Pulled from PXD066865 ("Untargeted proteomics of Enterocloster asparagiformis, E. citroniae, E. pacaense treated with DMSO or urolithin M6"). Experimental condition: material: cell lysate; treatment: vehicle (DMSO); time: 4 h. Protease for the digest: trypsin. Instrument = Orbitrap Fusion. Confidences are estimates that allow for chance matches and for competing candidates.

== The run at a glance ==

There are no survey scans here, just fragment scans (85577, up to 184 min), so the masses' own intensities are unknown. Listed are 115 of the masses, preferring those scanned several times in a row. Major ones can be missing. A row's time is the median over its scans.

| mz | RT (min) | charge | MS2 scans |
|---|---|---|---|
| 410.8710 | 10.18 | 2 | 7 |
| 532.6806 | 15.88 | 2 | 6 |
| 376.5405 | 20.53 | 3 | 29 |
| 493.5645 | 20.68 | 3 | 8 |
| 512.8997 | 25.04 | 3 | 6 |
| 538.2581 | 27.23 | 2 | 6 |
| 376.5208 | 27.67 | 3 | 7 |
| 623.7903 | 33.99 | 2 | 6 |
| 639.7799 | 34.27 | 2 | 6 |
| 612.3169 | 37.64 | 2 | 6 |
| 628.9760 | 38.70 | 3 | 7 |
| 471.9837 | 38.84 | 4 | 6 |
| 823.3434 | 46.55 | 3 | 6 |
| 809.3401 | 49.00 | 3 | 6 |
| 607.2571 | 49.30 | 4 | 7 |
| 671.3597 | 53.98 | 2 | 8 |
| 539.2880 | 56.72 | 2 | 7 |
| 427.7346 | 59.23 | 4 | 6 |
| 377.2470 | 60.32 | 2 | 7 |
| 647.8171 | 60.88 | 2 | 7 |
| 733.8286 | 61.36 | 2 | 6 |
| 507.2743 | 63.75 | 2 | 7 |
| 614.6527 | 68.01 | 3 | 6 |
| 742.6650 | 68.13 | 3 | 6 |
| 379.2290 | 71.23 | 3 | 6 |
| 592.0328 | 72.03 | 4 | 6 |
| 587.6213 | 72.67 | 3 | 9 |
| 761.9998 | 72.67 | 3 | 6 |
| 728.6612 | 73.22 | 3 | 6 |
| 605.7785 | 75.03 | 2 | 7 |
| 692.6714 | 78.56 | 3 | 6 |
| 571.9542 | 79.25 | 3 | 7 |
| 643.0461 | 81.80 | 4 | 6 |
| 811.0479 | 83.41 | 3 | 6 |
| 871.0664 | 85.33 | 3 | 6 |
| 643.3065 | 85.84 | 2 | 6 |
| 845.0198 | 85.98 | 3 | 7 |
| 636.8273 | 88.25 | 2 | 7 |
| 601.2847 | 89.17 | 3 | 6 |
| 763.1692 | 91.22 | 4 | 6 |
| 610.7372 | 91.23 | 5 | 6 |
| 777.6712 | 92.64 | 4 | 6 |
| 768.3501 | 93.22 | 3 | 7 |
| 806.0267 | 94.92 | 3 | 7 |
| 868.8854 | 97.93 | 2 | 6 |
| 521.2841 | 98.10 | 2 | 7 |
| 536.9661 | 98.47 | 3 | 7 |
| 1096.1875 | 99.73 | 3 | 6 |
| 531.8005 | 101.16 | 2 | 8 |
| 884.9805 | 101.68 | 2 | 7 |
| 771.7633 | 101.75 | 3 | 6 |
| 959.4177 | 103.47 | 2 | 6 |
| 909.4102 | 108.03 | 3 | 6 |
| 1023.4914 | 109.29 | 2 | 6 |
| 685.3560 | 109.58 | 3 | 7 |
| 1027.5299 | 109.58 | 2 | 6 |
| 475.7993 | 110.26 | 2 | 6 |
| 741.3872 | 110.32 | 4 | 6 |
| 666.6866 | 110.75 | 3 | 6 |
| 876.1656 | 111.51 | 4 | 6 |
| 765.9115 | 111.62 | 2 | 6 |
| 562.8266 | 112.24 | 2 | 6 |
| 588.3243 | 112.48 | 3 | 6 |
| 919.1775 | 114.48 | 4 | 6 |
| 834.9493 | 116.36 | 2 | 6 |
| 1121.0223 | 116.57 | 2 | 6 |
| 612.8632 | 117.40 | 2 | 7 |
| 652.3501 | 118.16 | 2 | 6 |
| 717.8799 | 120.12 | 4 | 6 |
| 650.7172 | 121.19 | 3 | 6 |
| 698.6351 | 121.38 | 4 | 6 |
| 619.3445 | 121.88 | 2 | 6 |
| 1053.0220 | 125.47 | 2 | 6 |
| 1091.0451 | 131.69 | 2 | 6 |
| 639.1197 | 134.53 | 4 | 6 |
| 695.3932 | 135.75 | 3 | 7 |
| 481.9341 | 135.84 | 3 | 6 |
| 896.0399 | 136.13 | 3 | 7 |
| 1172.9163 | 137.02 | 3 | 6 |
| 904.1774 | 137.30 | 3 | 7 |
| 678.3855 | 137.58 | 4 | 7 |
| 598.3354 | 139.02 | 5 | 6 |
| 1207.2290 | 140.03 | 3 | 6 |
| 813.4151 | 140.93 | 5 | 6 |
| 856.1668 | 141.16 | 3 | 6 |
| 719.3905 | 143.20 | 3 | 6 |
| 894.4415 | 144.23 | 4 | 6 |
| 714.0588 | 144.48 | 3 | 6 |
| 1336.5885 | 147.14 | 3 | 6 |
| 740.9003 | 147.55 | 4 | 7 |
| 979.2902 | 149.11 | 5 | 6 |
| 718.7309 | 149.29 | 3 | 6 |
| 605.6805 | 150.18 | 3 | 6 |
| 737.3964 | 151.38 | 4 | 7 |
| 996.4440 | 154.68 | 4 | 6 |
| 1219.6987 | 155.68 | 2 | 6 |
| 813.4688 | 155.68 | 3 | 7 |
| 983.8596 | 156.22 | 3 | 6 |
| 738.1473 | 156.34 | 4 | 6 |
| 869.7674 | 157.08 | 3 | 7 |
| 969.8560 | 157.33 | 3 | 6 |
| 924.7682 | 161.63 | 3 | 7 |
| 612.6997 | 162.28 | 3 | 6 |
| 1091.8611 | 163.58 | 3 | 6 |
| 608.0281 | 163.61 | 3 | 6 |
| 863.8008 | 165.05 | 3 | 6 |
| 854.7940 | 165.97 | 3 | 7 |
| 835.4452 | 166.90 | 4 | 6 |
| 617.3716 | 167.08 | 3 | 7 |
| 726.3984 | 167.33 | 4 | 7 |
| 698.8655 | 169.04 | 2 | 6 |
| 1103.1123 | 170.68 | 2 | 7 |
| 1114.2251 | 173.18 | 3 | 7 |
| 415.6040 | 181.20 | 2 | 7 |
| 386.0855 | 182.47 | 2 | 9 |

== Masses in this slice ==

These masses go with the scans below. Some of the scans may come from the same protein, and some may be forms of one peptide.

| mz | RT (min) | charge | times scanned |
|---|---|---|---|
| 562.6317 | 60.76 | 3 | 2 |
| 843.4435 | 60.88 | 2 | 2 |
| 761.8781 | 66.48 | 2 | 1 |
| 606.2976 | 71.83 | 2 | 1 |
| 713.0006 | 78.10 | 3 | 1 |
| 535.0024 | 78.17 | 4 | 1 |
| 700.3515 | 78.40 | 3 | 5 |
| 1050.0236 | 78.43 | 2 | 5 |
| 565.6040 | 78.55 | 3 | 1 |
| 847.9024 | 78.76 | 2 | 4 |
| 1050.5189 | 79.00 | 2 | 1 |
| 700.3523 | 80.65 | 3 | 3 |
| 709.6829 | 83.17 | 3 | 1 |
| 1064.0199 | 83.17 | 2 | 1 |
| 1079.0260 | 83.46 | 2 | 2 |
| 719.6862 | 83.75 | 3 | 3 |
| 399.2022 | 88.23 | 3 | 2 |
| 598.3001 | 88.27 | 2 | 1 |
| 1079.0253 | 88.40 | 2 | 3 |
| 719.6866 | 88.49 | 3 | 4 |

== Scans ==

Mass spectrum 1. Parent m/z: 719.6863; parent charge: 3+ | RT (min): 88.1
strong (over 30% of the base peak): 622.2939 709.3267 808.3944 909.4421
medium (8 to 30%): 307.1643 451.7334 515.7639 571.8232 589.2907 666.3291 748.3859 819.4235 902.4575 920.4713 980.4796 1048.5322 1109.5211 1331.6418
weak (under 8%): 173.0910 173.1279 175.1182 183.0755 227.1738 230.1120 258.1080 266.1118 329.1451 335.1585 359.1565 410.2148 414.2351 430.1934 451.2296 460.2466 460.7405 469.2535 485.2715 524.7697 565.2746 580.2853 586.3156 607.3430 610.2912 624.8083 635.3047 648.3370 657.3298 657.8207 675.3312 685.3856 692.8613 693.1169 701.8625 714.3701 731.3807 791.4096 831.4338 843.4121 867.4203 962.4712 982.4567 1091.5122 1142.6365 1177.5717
Peak annotations:
- 175.12: y1
- 451.23: y3
- 565.27: y4
- 622.29: y5
- 709.33: y6
- 808.39: y7
- 909.44: y8
- 980.48: y9
- 1109.52: y10
- 635.30: b5
- 748.39: b6
- 819.42: b7
- 410.21: b7++
- 920.47: b8
- 460.74: b8++
- 1048.53: b9
- 524.77: b9++
- 1177.57: b10
- 589.29: b10++
- 624.81: b11++
- 675.33: b12++
- 962.47: y9-H2O
- 1091.51: y10-H2O
- 610.29: y11-H2O++
- 902.46: b8-H2O
- 451.73: b8-H2O++
- 515.76: b9-H2O++
- 580.29: b10-H2O++
- 1331.64: b12-H2O
- 666.33: b12-H2O++
- 173.09: int AT
- 230.11: int TQ
- 258.11: int QE
- 329.15: int QEA
- 359.16: int K(cm)GD
- 414.24: int IATQ
- 430.19: int ATQE
Likeliest peptide: IYK(cm)GDIATQEATVSGNFER
Probability: 50%
Protein: Pyruvate, phosphate dikinase (ppdK, A0A3E2VQK9, Enterocloster citroniae), if the peptide is right

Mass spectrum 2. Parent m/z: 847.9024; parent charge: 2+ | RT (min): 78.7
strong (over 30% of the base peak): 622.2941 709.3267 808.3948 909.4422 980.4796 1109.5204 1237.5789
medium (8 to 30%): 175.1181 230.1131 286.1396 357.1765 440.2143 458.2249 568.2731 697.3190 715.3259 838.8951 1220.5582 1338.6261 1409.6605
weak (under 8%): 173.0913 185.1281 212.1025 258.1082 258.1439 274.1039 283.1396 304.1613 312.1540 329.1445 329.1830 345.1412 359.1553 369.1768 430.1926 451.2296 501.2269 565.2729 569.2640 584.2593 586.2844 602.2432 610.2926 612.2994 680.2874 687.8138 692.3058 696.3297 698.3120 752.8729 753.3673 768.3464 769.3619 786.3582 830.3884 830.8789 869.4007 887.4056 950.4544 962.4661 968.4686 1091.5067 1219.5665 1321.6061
Peak annotations:
- 175.12: y1
- 304.16: y2
- 451.23: y3
- 565.27: y4
- 622.29: y5
- 709.33: y6
- 808.39: y7
- 909.44: y8
- 980.48: y9
- 1109.52: y10
- 1237.58: y11
- 1338.63: y12
- 1409.66: y13
- 286.14: b3
- 357.18: b4
- 458.22: b5
- 586.28: b6
- 715.33: b7
- 786.36: b8
- 887.41: b9
- 692.31: y6-NH3
- 962.47: y9-H2O
- 1091.51: y10-H2O
- 1219.57: y11-H2O
- 1220.56: y11-NH3
- 610.29: y11-H2O++
- 1321.61: y12-NH3
- 696.33: y13-H2O++
- 752.87: y14-H2O++
- 753.37: y14-NH3++
- 440.21: b5-H2O
- 568.27: b6-H2O
- 697.32: b7-H2O
- 768.35: b8-H2O
- 869.40: b9-H2O
- 968.47: b10-H2O
- 258.14: a3
- 329.18: a4
- 838.90: p-H2O++
- 173.09: int AT
- 185.13: int IA
- 212.10: int TQ-H2O
- 230.11: int TQ
- 258.11: int QE
- 329.14: int QEA
- 359.16: int TQE
- 430.19: int ATQE
Likeliest peptide: GDIATQEATVSGNFER
Probability: 99%
Protein: Pyruvate, phosphate dikinase (ppdK, A0A3E2VQK9, Enterocloster citroniae)

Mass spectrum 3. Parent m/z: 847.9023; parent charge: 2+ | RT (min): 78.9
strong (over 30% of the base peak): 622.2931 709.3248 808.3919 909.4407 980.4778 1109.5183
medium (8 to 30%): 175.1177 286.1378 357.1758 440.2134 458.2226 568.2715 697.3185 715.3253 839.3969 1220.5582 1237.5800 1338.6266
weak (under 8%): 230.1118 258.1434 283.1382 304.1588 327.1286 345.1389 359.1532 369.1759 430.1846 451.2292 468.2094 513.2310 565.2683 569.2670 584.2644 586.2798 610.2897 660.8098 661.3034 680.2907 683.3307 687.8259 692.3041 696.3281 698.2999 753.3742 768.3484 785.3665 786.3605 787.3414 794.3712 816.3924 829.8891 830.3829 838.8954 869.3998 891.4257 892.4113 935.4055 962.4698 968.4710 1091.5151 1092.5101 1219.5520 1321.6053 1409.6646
Same precursor as scan 2 and at about the same time. Shared peaks include that scan's y6, y7, y8, y9, y10, y11, y12 and y13.
Peak annotations:
- 175.12: y1
- 304.16: y2
- 451.23: y3
- 565.27: y4
- 622.29: y5
- 709.32: y6
- 808.39: y7
- 909.44: y8
- 980.48: y9
- 1109.52: y10
- 1237.58: y11
- 1338.63: y12
- 1409.66: y13
- 286.14: b3
- 357.18: b4
- 458.22: b5
- 586.28: b6
- 715.33: b7
- 786.36: b8
- 692.30: y6-NH3
- 891.43: y8-H2O
- 892.41: y8-NH3
- 962.47: y9-H2O
- 1091.52: y10-H2O
- 1220.56: y11-NH3
- 610.29: y11-H2O++
- 1321.61: y12-NH3
- 660.81: y12-H2O++
- 661.30: y12-NH3++
- 696.33: y13-H2O++
- 440.21: b5-H2O
- 568.27: b6-H2O
- 697.32: b7-H2O
- 698.30: b7-NH3
- 768.35: b8-H2O
- 869.40: b9-H2O
- 968.47: b10-H2O
- 258.14: a3
- 838.90: p-H2O++
- 230.11: int TQ
- 359.15: int TQE
- 839.40: p-H2O++ isotope
Likeliest peptide: GDIATQEATVSGNFER
Probability: 99%
Protein: Pyruvate, phosphate dikinase (ppdK, A0A3E2VQK9, Enterocloster citroniae)

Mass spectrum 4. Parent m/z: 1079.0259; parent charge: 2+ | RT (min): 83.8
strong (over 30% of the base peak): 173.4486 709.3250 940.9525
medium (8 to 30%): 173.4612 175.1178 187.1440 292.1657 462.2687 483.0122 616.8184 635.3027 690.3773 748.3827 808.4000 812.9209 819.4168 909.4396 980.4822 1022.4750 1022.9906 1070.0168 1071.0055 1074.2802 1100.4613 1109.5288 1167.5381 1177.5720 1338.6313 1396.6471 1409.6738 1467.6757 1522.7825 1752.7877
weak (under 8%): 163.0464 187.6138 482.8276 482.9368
Peak annotations: nothing assigned
Likeliest peptide: unassigned

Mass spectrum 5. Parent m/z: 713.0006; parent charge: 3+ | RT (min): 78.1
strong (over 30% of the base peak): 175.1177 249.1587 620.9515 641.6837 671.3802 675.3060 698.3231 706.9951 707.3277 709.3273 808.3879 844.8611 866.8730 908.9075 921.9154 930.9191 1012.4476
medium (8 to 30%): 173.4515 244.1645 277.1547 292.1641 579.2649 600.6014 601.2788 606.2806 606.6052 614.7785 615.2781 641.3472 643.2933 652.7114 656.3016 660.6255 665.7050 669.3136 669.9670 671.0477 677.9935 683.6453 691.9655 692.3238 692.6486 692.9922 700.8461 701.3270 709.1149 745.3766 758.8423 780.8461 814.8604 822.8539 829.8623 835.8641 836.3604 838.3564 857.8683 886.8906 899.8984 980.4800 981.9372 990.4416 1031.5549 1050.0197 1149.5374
Compared with scan 2, the neutral mass is about 442.19 Da heavier. Shared peaks include that scan's y1, y6, y7 and y9.
Peak annotations:
- 175.12: y1
- 709.33: y6
- 808.39: y7
- 980.48: y9
- 780.85: y14++
- 838.36: y15++
- 866.87: y16++
- 930.92: y17++
- 620.95: y17+++
- 1012.45: y18++
- 675.31: y18+++
- 277.15: b2
- 579.26: b10++
- 614.78: b11++
- 981.94: b18++
- 829.86: y15-NH3++
- 857.87: y16-H2O++
- 921.92: y17-H2O++
- 656.30: b12-H2O++
- 908.91: b17-NH3++
- 249.16: a2
- 707.00: p-H2O+++
- 707.33: p-NH3+++
- 292.16: int YK
- 615.28: b11++ isotope
Likeliest peptide: IYKGDIATQEATVSGNFER + a calcium ion in place of two protons (+37.947 Da) (site open)
Probability: 90%
Protein: Pyruvate, phosphate dikinase (ppdK, A0A3E2VQK9, Enterocloster citroniae)

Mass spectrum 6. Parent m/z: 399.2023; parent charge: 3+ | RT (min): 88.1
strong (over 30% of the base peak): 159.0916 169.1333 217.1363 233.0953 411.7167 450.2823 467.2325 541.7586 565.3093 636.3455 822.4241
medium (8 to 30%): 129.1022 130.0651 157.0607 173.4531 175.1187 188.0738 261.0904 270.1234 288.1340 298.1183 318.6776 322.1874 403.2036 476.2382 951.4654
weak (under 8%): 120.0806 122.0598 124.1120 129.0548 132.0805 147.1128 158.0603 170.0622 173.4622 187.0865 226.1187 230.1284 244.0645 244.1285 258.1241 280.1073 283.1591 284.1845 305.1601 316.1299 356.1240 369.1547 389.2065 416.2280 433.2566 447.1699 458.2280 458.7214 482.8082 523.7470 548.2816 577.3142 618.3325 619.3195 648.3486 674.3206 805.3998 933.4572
Peak annotations:
- 175.12: y1
- 322.19: y2
- 450.28: y3
- 565.31: y4
- 283.16: y4++
- 636.35: y5
- 318.68: y5++
- 822.42: y6
- 411.72: y6++
- 951.47: y7
- 476.24: y7++
- 541.76: y8++
- 305.16: y2-NH3
- 433.26: y3-NH3
- 548.28: y4-NH3
- 618.33: y5-H2O
- 619.32: y5-NH3
- 805.40: y6-NH3
- 403.20: y6-NH3++
- 933.46: y7-H2O
- 467.23: y7-H2O++
- 217.14: a2
- 230.13: int WA-CO
- 233.10: int ME-CO
- 244.13: int DK
- 258.12: int WA
- 261.09: int ME
- 288.13: int EW-CO
- 298.12: int EW-H2O
- 316.13: int EW
- 447.17: int MEW
- 120.08: imm F
- 159.09: imm W
Likeliest peptide: IMEWADKFR
Probability: 99%
Protein: Pyruvate, phosphate dikinase (ppdK, A0A3E2VQK9, Enterocloster citroniae)

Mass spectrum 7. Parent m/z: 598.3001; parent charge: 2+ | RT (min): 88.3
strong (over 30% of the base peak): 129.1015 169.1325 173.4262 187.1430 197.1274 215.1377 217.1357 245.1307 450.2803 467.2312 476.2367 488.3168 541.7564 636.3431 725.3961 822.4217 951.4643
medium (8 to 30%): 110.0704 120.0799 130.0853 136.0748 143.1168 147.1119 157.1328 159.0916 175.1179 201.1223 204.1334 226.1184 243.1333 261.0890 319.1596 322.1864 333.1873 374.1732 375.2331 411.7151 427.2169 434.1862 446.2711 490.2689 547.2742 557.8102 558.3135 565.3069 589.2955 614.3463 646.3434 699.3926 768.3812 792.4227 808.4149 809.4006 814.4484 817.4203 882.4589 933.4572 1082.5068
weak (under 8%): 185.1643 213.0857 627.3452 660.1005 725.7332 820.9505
The same neutral mass as scan 6, at another charge and at about the same time. Recurring here: scan 6's y3, y4, y5, y6, y6++, y7, y7++ and y8++.
Peak annotations:
- 175.12: y1
- 322.19: y2
- 450.28: y3
- 565.31: y4
- 636.34: y5
- 822.42: y6
- 411.72: y6++
- 951.46: y7
- 476.24: y7++
- 1082.51: y8
- 541.76: y8++
- 245.13: b2
- 374.17: b3
- 933.46: y7-H2O
- 467.23: y7-H2O++
- 217.14: a2
- 589.30: p-H2O++
- 261.09: int ME
- 120.08: imm F
- 159.09: imm W
Likeliest peptide: IMEWADKFR
Probability: 99%
Protein: Pyruvate, phosphate dikinase (ppdK, A0A3E2VQK9, Enterocloster citroniae)

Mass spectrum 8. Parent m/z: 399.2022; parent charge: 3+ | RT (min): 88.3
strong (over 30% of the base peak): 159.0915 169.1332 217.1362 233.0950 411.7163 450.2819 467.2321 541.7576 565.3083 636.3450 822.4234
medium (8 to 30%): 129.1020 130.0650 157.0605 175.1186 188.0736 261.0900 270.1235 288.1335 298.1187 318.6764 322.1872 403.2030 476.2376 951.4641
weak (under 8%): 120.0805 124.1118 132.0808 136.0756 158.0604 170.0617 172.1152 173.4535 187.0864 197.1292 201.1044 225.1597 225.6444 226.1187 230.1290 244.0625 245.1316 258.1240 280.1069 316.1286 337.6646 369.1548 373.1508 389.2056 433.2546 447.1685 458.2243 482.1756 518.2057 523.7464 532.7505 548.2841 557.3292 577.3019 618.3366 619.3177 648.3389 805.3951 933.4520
The same precursor as scan 6 and at about the same time. The peaks in common include scan 6's y4, y5, y5++, y6, y6++, y7, y7++ and y8++.
Peak annotations:
- 175.12: y1
- 322.19: y2
- 450.28: y3
- 225.64: y3++
- 565.31: y4
- 636.35: y5
- 318.68: y5++
- 822.42: y6
- 411.72: y6++
- 951.46: y7
- 476.24: y7++
- 541.76: y8++
- 245.13: b2
- 433.25: y3-NH3
- 548.28: y4-NH3
- 618.34: y5-H2O
- 619.32: y5-NH3
- 805.40: y6-NH3
- 403.20: y6-NH3++
- 933.45: y7-H2O
- 467.23: y7-H2O++
- 532.75: y8-H2O++
- 217.14: a2
- 230.13: int WA-CO
- 233.10: int ME-CO
- 258.12: int WA
- 261.09: int ME
- 288.13: int EW-CO
- 298.12: int EW-H2O
- 316.13: int EW
- 373.15: int WAD
- 447.17: int MEW
- 518.21: int MEWA
- 120.08: imm F
- 159.09: imm W
Likeliest peptide: IMEWADKFR
Probability: 99%
Protein: Pyruvate, phosphate dikinase (ppdK, A0A3E2VQK9, Enterocloster citroniae)

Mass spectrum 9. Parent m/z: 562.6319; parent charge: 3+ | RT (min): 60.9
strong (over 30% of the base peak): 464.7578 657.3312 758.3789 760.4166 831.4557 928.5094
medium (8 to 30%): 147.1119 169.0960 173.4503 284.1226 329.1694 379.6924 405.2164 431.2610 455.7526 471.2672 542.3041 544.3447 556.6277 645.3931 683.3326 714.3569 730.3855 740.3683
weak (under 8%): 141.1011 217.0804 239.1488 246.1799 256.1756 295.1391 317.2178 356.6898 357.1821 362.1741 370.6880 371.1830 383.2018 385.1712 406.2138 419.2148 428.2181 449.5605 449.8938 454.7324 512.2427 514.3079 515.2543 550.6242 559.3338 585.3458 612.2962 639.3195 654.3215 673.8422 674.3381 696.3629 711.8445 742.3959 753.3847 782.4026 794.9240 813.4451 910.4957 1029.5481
Peak annotations:
- 147.11: y1
- 246.18: y2
- 317.22: y3
- 431.26: y4
- 544.34: y5
- 645.39: y6
- 760.42: y7
- 831.46: y8
- 928.51: y9
- 464.76: y9++
- 1029.55: y10
- 256.18: b2
- 471.27: b4
- 542.30: b5
- 657.33: b6
- 329.17: b6++
- 758.38: b7
- 379.69: b7++
- 428.22: b8++
- 813.45: y8-H2O
- 910.50: y9-H2O
- 455.75: y9-H2O++
- 239.15: b2-NH3
- 639.32: b6-H2O
- 740.37: b7-H2O
- 370.69: b7-H2O++
- 371.18: b7-NH3++
- 419.21: b8-H2O++
- 454.73: b9-H2O++
- 512.24: b10-H2O++
- 711.84: b14-H2O++
- 514.31: a5
- 730.39: a7
- 556.63: p-H2O+++
- 141.10: int PA-CO
- 169.10: int PA
- 217.08: int DT
- 284.12: int PAD
- 385.17: int ADTP
- 612.30: int PADTLN
Likeliest peptide: VRTNADTPADTLNAVK
Probability: 99%
Protein: Pyruvate, phosphate dikinase (ppdK, A0A3E2VQK9, Enterocloster citroniae)

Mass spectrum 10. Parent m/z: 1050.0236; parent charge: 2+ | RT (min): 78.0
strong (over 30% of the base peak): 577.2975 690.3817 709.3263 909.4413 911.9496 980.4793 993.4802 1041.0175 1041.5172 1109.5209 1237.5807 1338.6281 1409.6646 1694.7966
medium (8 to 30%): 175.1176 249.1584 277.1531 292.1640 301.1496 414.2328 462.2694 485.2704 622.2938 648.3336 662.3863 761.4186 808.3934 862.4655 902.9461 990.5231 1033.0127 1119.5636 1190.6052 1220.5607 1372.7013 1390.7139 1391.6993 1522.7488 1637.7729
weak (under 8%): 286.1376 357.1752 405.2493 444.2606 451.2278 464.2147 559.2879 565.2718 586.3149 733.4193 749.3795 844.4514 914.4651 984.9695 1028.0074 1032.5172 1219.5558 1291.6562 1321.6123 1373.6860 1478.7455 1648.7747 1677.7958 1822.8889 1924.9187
Compared with scan 5, the neutral mass is about 37.95 Da lighter. Shared peaks include that scan's b2, y1, y6, y7 and y9. Moved by the same mass, divided by the ion's charge: that scan's y17++ to 911.95, y18++ to 993.48.
Peak annotations:
- 175.12: y1
- 451.23: y3
- 565.27: y4
- 622.29: y5
- 709.33: y6
- 808.39: y7
- 909.44: y8
- 980.48: y9
- 1109.52: y10
- 1237.58: y11
- 1338.63: y12
- 1409.66: y13
- 1522.75: y14
- 1637.77: y15
- 1694.80: y16
- 1822.89: y17
- 911.95: y17++
- 993.48: y18++
- 277.15: b2
- 405.25: b3
- 462.27: b4
- 577.30: b5
- 690.38: b6
- 761.42: b7
- 862.47: b8
- 990.52: b9
- 1119.56: b10
- 1190.61: b11
- 1291.66: b12
- 1390.71: b13
- 1924.92: b18
- 1220.56: y11-NH3
- 1321.61: y12-NH3
- 902.95: y17-H2O++
- 984.97: y18-NH3++
- 444.26: b4-H2O
- 559.29: b5-H2O
- 844.45: b8-H2O
- 1372.70: b13-H2O
- 1373.69: b13-NH3
- 249.16: a2
- 662.39: a6
- 733.42: a7
- 1041.02: p-H2O++
- 1041.52: p-NH3++
- 286.14: int GDI
- 292.16: int YK
- 301.15: int KGD
- 357.18: int GDIA
- 414.23: int KGDI
- 464.21: int YKGD
Likeliest peptide: IYKGDIATQEATVSGNFER
Probability: 99%
Protein: Pyruvate, phosphate dikinase (ppdK, A0A3E2VQK9, Enterocloster citroniae)

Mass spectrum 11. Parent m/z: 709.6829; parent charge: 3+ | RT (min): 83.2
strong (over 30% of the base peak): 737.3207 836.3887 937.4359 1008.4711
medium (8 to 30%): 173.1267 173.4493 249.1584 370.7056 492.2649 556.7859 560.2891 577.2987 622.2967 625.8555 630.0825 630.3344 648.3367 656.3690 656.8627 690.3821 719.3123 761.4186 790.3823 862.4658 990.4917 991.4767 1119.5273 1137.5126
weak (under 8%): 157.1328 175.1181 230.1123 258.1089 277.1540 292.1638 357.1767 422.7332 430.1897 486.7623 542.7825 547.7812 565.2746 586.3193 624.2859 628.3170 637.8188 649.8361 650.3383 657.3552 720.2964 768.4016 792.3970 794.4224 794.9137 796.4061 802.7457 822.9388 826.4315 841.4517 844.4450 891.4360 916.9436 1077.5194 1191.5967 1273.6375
Compared with scan 10, this peptide measures about 27.99 Da heavier. Shared peaks include that scan's b2, b5, b6, b7, b8, y1, y4 and y5. Shifted by that mass: scan 10's y6 to 737.32, y7 to 836.39, y8 to 937.44, y9 to 1008.47, y10 to 1137.51.
Peak annotations:
- 175.12: y1
- 565.27: y4
- 622.30: y5
- 737.32: y6
- 836.39: y7
- 937.44: y8
- 1008.47: y9
- 1137.51: y10
- 277.15: b2
- 577.30: b5
- 690.38: b6
- 761.42: b7
- 862.47: b8
- 560.29: b10++
- 719.31: y6-H2O
- 720.30: y6-NH3
- 624.29: y11-H2O++
- 916.94: y17-H2O++
- 844.45: b8-H2O
- 422.73: b8-H2O++
- 486.76: b9-H2O++
- 1273.64: b12-H2O
- 637.82: b12-NH3++
- 249.16: a2
- 230.11: int TQ
- 258.11: int QE
- 292.16: int YK
- 357.18: int GDIA
- 430.19: int ATQE
Likeliest peptide: IYKGDIATQEATVS(fo)GNFER
Probability: 90%
Protein: Pyruvate, phosphate dikinase (ppdK, A0A3E2VQK9, Enterocloster citroniae)

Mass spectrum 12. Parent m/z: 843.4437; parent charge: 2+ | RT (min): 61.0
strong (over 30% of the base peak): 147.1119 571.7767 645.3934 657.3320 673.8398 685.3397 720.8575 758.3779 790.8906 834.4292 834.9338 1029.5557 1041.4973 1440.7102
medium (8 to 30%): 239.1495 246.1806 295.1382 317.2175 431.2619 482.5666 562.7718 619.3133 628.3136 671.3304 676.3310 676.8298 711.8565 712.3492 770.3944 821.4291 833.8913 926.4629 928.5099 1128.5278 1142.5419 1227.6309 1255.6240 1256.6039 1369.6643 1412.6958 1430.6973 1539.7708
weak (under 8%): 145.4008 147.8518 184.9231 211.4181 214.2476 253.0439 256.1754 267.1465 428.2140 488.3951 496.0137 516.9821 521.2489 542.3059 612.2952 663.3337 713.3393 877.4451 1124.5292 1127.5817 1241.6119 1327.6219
Same neutral mass as scan 9, at another charge and at about the same time. Shared peaks include that scan's b8++, y1, y2, y3, y4, y6, y9 and y10.
Peak annotations:
- 147.11: y1
- 246.18: y2
- 317.22: y3
- 431.26: y4
- 645.39: y6
- 928.51: y9
- 1029.56: y10
- 1430.70: y14
- 256.18: b2
- 542.31: b5
- 657.33: b6
- 758.38: b7
- 428.21: b8++
- 926.46: b9
- 1041.50: b10
- 521.25: b10++
- 1142.54: b11
- 571.78: b11++
- 1255.62: b12
- 628.31: b12++
- 1369.66: b13
- 685.34: b13++
- 1440.71: b14
- 720.86: b14++
- 1539.77: b15
- 770.39: b15++
- 1412.70: y14-H2O
- 239.15: b2-NH3
- 1124.53: b11-H2O
- 562.77: b11-H2O++
- 619.31: b12-H2O++
- 676.33: b13-H2O++
- 676.83: b13-NH3++
- 711.86: b14-H2O++
- 712.35: b14-NH3++
- 1227.63: a12
- 834.43: p-H2O++
- 834.93: p-NH3++
- 612.30: int PADTLN
Likeliest peptide: VRTNADTPADTLNAVK
Probability: 99%
Protein: Pyruvate, phosphate dikinase (ppdK, A0A3E2VQK9, Enterocloster citroniae)

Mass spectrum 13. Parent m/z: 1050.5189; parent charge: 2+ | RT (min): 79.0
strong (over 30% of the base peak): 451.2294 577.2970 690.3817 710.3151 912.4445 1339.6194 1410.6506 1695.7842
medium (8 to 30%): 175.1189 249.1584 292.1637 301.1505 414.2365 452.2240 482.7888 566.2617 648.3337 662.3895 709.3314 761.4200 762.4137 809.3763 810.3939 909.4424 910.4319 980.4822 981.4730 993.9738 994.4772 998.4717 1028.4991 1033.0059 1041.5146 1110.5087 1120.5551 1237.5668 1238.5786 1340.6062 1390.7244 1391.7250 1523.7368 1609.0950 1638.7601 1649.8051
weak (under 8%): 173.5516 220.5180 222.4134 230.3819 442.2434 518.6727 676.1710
Relative to scan 10, this peptide measures about 0.99 Da heavier. Recurring here: scan 10's b5, b6, b7, b13, y1 and y3. Moved by the same mass: scan 10's y4 to 566.26, y6 to 710.32, y7 to 809.38, y8 to 910.43, y9 to 981.47.
Peak annotations:
- 175.12: y1
- 451.23: y3
- 566.26: y4
- 710.32: y6
- 809.38: y7
- 910.43: y8
- 981.47: y9
- 1110.51: y10
- 1238.58: y11
- 1339.62: y12
- 1410.65: y13
- 1523.74: y14
- 1638.76: y15
- 1695.78: y16
- 912.44: y17++
- 993.97: y18++
- 577.30: b5
- 690.38: b6
- 761.42: b7
- 1390.72: b13
- 1649.81: b16
- 249.16: a2
- 662.39: a6
- 1041.51: p-H2O++
- 292.16: int YK
- 301.15: int KGD
- 414.24: int KGDI
- 994.48: y18++ isotope
- 1391.73: b13 isotope
Likeliest peptide: IYKGDIATQEATVSGN(deam)FER
Probability: 99%
Protein: Pyruvate, phosphate dikinase (ppdK, A0A3E2VQK9, Enterocloster citroniae)

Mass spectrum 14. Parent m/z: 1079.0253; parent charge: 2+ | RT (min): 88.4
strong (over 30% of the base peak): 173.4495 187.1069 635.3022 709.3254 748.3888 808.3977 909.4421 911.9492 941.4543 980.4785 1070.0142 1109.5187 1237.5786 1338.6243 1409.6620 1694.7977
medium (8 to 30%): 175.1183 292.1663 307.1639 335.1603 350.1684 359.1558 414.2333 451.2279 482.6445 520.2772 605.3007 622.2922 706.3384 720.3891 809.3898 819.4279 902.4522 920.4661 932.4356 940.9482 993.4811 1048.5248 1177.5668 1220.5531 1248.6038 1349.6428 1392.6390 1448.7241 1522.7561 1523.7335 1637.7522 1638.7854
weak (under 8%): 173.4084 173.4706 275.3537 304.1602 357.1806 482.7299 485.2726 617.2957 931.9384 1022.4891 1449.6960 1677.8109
Peak annotations:
- 175.12: y1
- 304.16: y2
- 451.23: y3
- 622.29: y5
- 709.33: y6
- 808.40: y7
- 909.44: y8
- 980.48: y9
- 1109.52: y10
- 1237.58: y11
- 1338.62: y12
- 1409.66: y13
- 1522.76: y14
- 1637.75: y15
- 1694.80: y16
- 940.95: y17++
- 1022.49: y18++
- 520.28: b4
- 635.30: b5
- 748.39: b6
- 819.43: b7
- 920.47: b8
- 1048.52: b9
- 1177.57: b10
- 1248.60: b11
- 1349.64: b12
- 1448.72: b13
- 1220.55: y11-NH3
- 1392.64: y13-NH3
- 931.94: y17-H2O++
- 932.44: y17-NH3++
- 617.30: b5-H2O
- 902.45: b8-H2O
- 720.39: a6
- 1070.01: p-H2O++
- 187.11: int VS
- 350.17: int YK(cm)
- 359.16: int K(cm)GD
- 414.23: int IATQ
- 941.45: y17++ isotope
Likeliest peptide: IYK(cm)GDIATQEATVSGNFER
Probability: 35%
Protein: Pyruvate, phosphate dikinase (ppdK, A0A3E2VQK9, Enterocloster citroniae), if the peptide is right

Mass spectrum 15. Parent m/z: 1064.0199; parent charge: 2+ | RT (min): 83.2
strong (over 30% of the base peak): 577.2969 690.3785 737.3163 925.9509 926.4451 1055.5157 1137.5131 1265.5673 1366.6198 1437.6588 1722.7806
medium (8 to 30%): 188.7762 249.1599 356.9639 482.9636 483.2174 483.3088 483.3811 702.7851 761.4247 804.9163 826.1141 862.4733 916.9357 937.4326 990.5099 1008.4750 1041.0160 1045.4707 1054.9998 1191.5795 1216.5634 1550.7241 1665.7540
Same neutral mass as scan 11, in a different charge state and at about the same time. Recurring here: scan 11's b5, b6, b7, b8, y6, y8, y9 and y10.
Peak annotations:
- 737.32: y6
- 937.43: y8
- 1008.48: y9
- 1137.51: y10
- 1265.57: y11
- 1366.62: y12
- 1437.66: y13
- 1550.72: y14
- 1665.75: y15
- 1722.78: y16
- 925.95: y17++
- 577.30: b5
- 690.38: b6
- 761.42: b7
- 862.47: b8
- 990.51: b9
- 916.94: y17-H2O++
- 249.16: a2
- 1055.00: p-H2O++
- 1055.52: p-NH3++
- 926.45: y17++ isotope
Likeliest peptide: IYKGDIATQEATVS(fo)GNFER
Probability: 80%
Protein: Pyruvate, phosphate dikinase (ppdK, A0A3E2VQK9, Enterocloster citroniae), if the peptide is right

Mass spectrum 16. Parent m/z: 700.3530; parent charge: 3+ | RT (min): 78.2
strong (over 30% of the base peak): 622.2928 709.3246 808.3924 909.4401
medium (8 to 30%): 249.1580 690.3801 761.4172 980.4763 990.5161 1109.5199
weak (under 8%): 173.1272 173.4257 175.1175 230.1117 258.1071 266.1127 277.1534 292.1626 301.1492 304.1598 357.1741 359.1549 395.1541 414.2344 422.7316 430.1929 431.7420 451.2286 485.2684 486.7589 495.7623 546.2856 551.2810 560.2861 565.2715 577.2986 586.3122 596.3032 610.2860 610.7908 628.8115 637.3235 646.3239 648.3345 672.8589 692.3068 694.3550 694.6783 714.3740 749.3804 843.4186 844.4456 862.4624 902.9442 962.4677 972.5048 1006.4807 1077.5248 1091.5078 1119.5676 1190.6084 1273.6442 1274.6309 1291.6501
The same neutral mass as scan 10, in a different charge state and at about the same time. Shared peaks include scan 10's y3, y4, y5, y6, y7, y8, y9 and y10.
Peak annotations:
- 175.12: y1
- 304.16: y2
- 451.23: y3
- 565.27: y4
- 622.29: y5
- 709.32: y6
- 808.39: y7
- 909.44: y8
- 980.48: y9
- 1109.52: y10
- 277.15: b2
- 577.30: b5
- 690.38: b6
- 761.42: b7
- 862.46: b8
- 990.52: b9
- 495.76: b9++
- 1119.57: b10
- 560.29: b10++
- 1190.61: b11
- 1291.65: b12
- 646.32: b12++
- 962.47: y9-H2O
- 1091.51: y10-H2O
- 610.29: y11-H2O++
- 902.94: y17-H2O++
- 422.73: b8-H2O++
- 972.50: b9-H2O
- 486.76: b9-H2O++
- 551.28: b10-H2O++
- 1273.64: b12-H2O
- 1274.63: b12-NH3
- 637.32: b12-H2O++
- 249.16: a2
- 694.68: p-NH3+++
- 230.11: int TQ
- 258.11: int QE
- 292.16: int YK
- 301.15: int KGD
- 357.17: int GDIA
- 359.15: int TQE
- 414.23: int KGDI
- 430.19: int ATQE
- 610.79: y11-H2O++ isotope
Likeliest peptide: IYKGDIATQEATVSGNFER
Probability: 99%
Protein: Pyruvate, phosphate dikinase (ppdK, A0A3E2VQK9, Enterocloster citroniae)

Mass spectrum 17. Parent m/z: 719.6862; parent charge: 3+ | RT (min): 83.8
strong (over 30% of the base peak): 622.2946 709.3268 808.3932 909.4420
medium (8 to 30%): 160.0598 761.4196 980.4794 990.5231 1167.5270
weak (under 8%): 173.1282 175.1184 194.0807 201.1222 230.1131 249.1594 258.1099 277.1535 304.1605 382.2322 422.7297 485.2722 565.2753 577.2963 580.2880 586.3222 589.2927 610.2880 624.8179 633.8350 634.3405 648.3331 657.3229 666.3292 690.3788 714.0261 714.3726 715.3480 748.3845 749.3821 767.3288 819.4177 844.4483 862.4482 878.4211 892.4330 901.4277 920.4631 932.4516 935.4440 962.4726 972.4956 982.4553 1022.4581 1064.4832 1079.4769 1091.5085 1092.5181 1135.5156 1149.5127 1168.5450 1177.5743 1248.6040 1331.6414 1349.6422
Peak annotations: nothing assigned
Likeliest peptide: no confident match

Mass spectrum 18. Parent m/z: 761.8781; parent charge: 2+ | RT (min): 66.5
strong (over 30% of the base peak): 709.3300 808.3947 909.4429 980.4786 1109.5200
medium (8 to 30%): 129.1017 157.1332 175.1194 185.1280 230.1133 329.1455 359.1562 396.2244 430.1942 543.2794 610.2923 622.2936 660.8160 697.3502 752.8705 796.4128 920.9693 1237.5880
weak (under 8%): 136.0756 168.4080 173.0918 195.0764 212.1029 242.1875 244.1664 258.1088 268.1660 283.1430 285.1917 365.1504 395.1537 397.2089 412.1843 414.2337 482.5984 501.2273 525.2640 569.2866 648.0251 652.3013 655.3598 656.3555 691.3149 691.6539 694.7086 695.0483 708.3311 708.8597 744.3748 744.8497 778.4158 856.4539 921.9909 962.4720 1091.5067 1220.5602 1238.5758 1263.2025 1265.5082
Compared with scan 3, the neutral mass is about 172.05 Da lighter. The peaks in common include that scan's y1, y5, y6, y7, y8, y9, y10 and y11. Moved by the same mass: scan 3's b4 to 185.13 (b2 here), b6 to 414.23 (b4 here), b7 to 543.28 (b5 here).
Peak annotations:
- 175.12: y1
- 622.29: y5
- 709.33: y6
- 808.39: y7
- 909.44: y8
- 980.48: y9
- 1109.52: y10
- 1237.59: y11
- 185.13: b2
- 414.23: b4
- 543.28: b5
- 691.31: y6-H2O
- 962.47: y9-H2O
- 1091.51: y10-H2O
- 1220.56: y11-NH3
- 610.29: y11-H2O++
- 660.82: y12-H2O++
- 268.17: b3-H2O
- 396.22: b4-H2O
- 397.21: b4-NH3
- 525.26: b5-H2O
- 697.35: b7-H2O
- 796.41: b8-H2O
- 157.13: a2
- 752.87: p-H2O++
- 173.09: int AT
- 212.10: int TQ-H2O
- 230.11: int TQ
- 258.11: int QE
- 329.15: int QEA
- 359.16: int TQE
- 430.19: int ATQE
Likeliest peptide: IATQEATVSGNFER
Probability: 99%
Protein: Pyruvate, phosphate dikinase (ppdK, A0A3E2VQK9, Enterocloster citroniae)

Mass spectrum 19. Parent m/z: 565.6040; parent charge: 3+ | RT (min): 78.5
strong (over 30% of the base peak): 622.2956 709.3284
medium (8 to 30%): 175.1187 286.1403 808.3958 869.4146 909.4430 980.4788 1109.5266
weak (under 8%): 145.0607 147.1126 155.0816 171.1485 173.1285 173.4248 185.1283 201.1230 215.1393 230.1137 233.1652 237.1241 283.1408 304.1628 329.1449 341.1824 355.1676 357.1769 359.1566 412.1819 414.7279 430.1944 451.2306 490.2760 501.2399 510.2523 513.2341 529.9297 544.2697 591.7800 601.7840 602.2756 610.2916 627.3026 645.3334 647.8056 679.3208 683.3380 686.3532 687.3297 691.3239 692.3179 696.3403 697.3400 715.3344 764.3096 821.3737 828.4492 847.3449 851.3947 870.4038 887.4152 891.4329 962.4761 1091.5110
The same neutral mass as scan 2, at another charge and at about the same time. Recurring here: that scan's y2, y3, y5, y6, y7, y8, y9 and y10.
Peak annotations:
- 175.12: y1
- 304.16: y2
- 451.23: y3
- 283.14: y4++
- 622.30: y5
- 709.33: y6
- 355.17: y6++
- 808.40: y7
- 909.44: y8
- 980.48: y9
- 1109.53: y10
- 286.14: b3
- 357.18: b4
- 715.33: b7
- 887.42: b9
- 691.32: y6-H2O
- 891.43: y8-H2O
- 962.48: y9-H2O
- 1091.51: y10-H2O
- 610.29: y11-H2O++
- 145.06: a2
- 687.33: a7
- 173.13: int TV-CO
- 185.13: int IA
- 201.12: int TV
- 230.11: int TQ
- 329.14: int QEA
- 359.16: int TQE
- 430.19: int ATQE
Likeliest peptide: GDIATQEATVSGNFER
Probability: 99%
Protein: Pyruvate, phosphate dikinase (ppdK, A0A3E2VQK9, Enterocloster citroniae)

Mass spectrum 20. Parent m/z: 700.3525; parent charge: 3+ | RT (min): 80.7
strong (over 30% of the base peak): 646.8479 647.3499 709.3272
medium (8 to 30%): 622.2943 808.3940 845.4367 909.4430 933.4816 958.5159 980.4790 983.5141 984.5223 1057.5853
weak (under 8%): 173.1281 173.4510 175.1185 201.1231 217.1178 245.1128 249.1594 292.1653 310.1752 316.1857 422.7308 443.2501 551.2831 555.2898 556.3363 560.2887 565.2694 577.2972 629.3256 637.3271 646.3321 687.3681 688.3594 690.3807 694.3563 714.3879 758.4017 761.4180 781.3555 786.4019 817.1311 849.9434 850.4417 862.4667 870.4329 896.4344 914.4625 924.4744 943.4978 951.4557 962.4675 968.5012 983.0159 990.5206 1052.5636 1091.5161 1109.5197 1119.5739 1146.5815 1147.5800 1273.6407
The same precursor as scan 16, but 2 min later. Shared peaks include scan 16's y1, y4, y5, y6, y7, y8, y9 and y10.
Peak annotations:
- 175.12: y1
- 565.27: y4
- 622.29: y5
- 709.33: y6
- 808.39: y7
- 909.44: y8
- 980.48: y9
- 1109.52: y10
- 577.30: b5
- 690.38: b6
- 761.42: b7
- 862.47: b8
- 990.52: b9
- 1119.57: b10
- 560.29: b10++
- 646.33: b12++
- 962.47: y9-H2O
- 1091.52: y10-H2O
- 845.44: b8-NH3
- 422.73: b8-H2O++
- 551.28: b10-H2O++
- 1273.64: b12-H2O
- 637.33: b12-H2O++
- 249.16: a2
Likeliest peptide: IYKGDIATQEATVSGNFER
Probability: 99%
Protein: Pyruvate, phosphate dikinase (ppdK, A0A3E2VQK9, Enterocloster citroniae)

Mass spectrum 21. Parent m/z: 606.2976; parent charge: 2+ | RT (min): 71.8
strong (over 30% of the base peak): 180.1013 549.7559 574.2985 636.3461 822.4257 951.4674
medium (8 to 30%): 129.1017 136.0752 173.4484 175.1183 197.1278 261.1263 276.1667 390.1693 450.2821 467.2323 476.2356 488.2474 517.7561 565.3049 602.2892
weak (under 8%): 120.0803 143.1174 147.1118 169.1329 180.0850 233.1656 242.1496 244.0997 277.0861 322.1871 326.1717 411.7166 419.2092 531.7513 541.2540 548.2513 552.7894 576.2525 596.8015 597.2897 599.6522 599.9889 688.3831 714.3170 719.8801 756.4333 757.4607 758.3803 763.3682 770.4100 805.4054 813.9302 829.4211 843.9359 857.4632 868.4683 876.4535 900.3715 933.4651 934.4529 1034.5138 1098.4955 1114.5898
Relative to scan 7, the neutral mass is about 15.99 Da heavier. Recurring here: that scan's y2, y3, y4, y5, y6, y6++, y7 and y7++. Shifted by that mass, divided by the ion's charge: that scan's b2 to 261.13, b3 to 390.17, y8 to 1098.50, y8++ to 549.76.
Peak annotations:
- 175.12: y1
- 322.19: y2
- 450.28: y3
- 565.30: y4
- 636.35: y5
- 822.43: y6
- 411.72: y6++
- 951.47: y7
- 476.24: y7++
- 1098.50: y8
- 549.76: y8++
- 261.13: b2
- 390.17: b3
- 576.25: b4
- 805.41: y6-NH3
- 933.47: y7-H2O
- 467.23: y7-H2O++
- 517.76: y8-CH4SO++
- 197.13: b2-CH4SO
- 326.17: b3-CH4SO
- 548.25: a4
- 574.30: p-CH4SO++
- 597.29: p-H2O++
- 277.09: int M(ox)E
- 120.08: imm F
Likeliest peptide: IM(ox)EWADKFR
Probability: 99%
Protein: Pyruvate, phosphate dikinase (ppdK, A0A3E2VQK9, Enterocloster citroniae)

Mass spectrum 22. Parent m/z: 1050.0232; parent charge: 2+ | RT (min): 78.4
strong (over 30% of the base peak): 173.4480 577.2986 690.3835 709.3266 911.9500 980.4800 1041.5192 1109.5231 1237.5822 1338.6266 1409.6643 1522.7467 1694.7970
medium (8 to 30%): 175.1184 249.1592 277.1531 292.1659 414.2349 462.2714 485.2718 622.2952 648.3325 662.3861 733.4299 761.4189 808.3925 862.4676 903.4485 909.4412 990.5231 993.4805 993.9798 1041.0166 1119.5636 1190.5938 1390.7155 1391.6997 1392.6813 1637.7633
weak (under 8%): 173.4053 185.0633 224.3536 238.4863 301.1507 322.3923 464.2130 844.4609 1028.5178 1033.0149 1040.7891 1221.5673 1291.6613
Same precursor as scan 10 and at about the same time. Shared peaks include scan 10's y11, y12, y13, y14, y15, y16, y17++ and y18++.
Peak annotations:
- 175.12: y1
- 622.30: y5
- 709.33: y6
- 808.39: y7
- 909.44: y8
- 980.48: y9
- 1109.52: y10
- 1237.58: y11
- 1338.63: y12
- 1409.66: y13
- 1522.75: y14
- 1637.76: y15
- 1694.80: y16
- 911.95: y17++
- 993.48: y18++
- 277.15: b2
- 462.27: b4
- 577.30: b5
- 690.38: b6
- 761.42: b7
- 862.47: b8
- 990.52: b9
- 1119.56: b10
- 1190.59: b11
- 1291.66: b12
- 1390.72: b13
- 844.46: b8-H2O
- 249.16: a2
- 662.39: a6
- 1041.02: p-H2O++
- 1041.52: p-NH3++
- 292.17: int YK
- 301.15: int KGD
- 414.23: int KGDI
- 464.21: int YKGD
- 993.98: y18++ isotope
Likeliest peptide: IYKGDIATQEATVSGNFER
Probability: 99%
Protein: Pyruvate, phosphate dikinase (ppdK, A0A3E2VQK9, Enterocloster citroniae)

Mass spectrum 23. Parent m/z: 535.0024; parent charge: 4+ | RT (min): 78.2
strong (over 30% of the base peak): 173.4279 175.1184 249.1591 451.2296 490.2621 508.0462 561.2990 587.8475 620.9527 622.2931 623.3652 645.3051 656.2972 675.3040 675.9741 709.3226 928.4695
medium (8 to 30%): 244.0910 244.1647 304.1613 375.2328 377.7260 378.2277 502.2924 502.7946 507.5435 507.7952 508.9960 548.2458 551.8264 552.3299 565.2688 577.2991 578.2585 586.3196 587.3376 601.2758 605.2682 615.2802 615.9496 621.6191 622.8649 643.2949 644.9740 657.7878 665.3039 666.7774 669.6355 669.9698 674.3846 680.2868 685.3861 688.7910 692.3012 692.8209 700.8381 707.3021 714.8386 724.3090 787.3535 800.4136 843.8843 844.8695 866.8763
Same neutral mass as scan 5, in a different charge state and at about the same time. The peaks in common include scan 5's y1, y6, y16++, y17+++ and y18+++.
Peak annotations:
- 175.12: y1
- 304.16: y2
- 451.23: y3
- 565.27: y4
- 622.29: y5
- 709.32: y6
- 688.79: y12++
- 724.31: y13++
- 866.88: y16++
- 620.95: y17+++
- 675.30: y18+++
- 577.30: b5
- 665.30: b12++
- 714.84: b13++
- 843.88: b16++
- 548.25: y4-NH3
- 605.27: y5-NH3
- 692.30: y6-NH3
- 656.30: b12-H2O++
- 249.16: a2
Likeliest peptide: IYKGDIATQEATVSGNFER plus a calcium ion in place of two protons (+37.947 Da), site not determined
Probability: 90%
Protein: Pyruvate, phosphate dikinase (ppdK, A0A3E2VQK9, Enterocloster citroniae)

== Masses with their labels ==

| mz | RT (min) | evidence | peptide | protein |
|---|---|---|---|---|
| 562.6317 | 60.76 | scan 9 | VRTNADTPADTLNAVK | ppdK |
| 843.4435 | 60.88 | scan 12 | VRTNADTPADTLNAVK | ppdK |
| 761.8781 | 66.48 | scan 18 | IATQEATVSGNFER | ppdK |
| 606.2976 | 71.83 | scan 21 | IM(ox)EWADKFR | ppdK |
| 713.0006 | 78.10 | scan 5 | IYKGDIATQEATVSGNFER with a calcium ion in place of two protons (+37.947 Da) (unlocalised) | ppdK |
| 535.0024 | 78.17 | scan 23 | IYKGDIATQEATVSGNFER plus a calcium ion in place of two protons (+37.947 Da), site not determined | ppdK |
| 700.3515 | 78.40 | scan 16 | IYKGDIATQEATVSGNFER | ppdK |
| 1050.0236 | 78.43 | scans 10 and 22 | IYKGDIATQEATVSGNFER | ppdK |
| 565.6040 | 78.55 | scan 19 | GDIATQEATVSGNFER | ppdK |
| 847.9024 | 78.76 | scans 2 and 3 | GDIATQEATVSGNFER | ppdK |
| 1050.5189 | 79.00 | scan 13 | IYKGDIATQEATVSGN(deam)FER | ppdK |
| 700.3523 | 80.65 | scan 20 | IYKGDIATQEATVSGNFER | ppdK |
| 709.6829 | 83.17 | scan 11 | IYKGDIATQEATVS(fo)GNFER | ppdK |
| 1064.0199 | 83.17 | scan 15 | IYKGDIATQEATVS(fo)GNFER (uncertain) | ppdK, if the peptide is right |
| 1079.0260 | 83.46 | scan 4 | unassigned | - |
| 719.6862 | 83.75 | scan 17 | unassigned | - |
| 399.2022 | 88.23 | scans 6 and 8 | IMEWADKFR | ppdK |
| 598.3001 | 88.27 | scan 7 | IMEWADKFR | ppdK |
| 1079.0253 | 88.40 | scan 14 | IYK(cm)GDIATQEATVSGNFER (only a guess) | ppdK, if the peptide is right |
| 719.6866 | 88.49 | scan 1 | IYK(cm)GDIATQEATVSGNFER (only a guess) | ppdK, if the peptide is right |

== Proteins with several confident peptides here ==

- Scans 2, 3, 5, 6, 7, 8, 9, 10, 11, 12, 13, 16, 18, 19, 20, 21, 22 and 23: 5 peptides of Pyruvate, phosphate dikinase (ppdK, A0A3E2VQK9, Enterocloster citroniae). These scans cover residues 507-534 and 538-553 of its 876 residues. Scans 1, 14 and 15 may belong here too.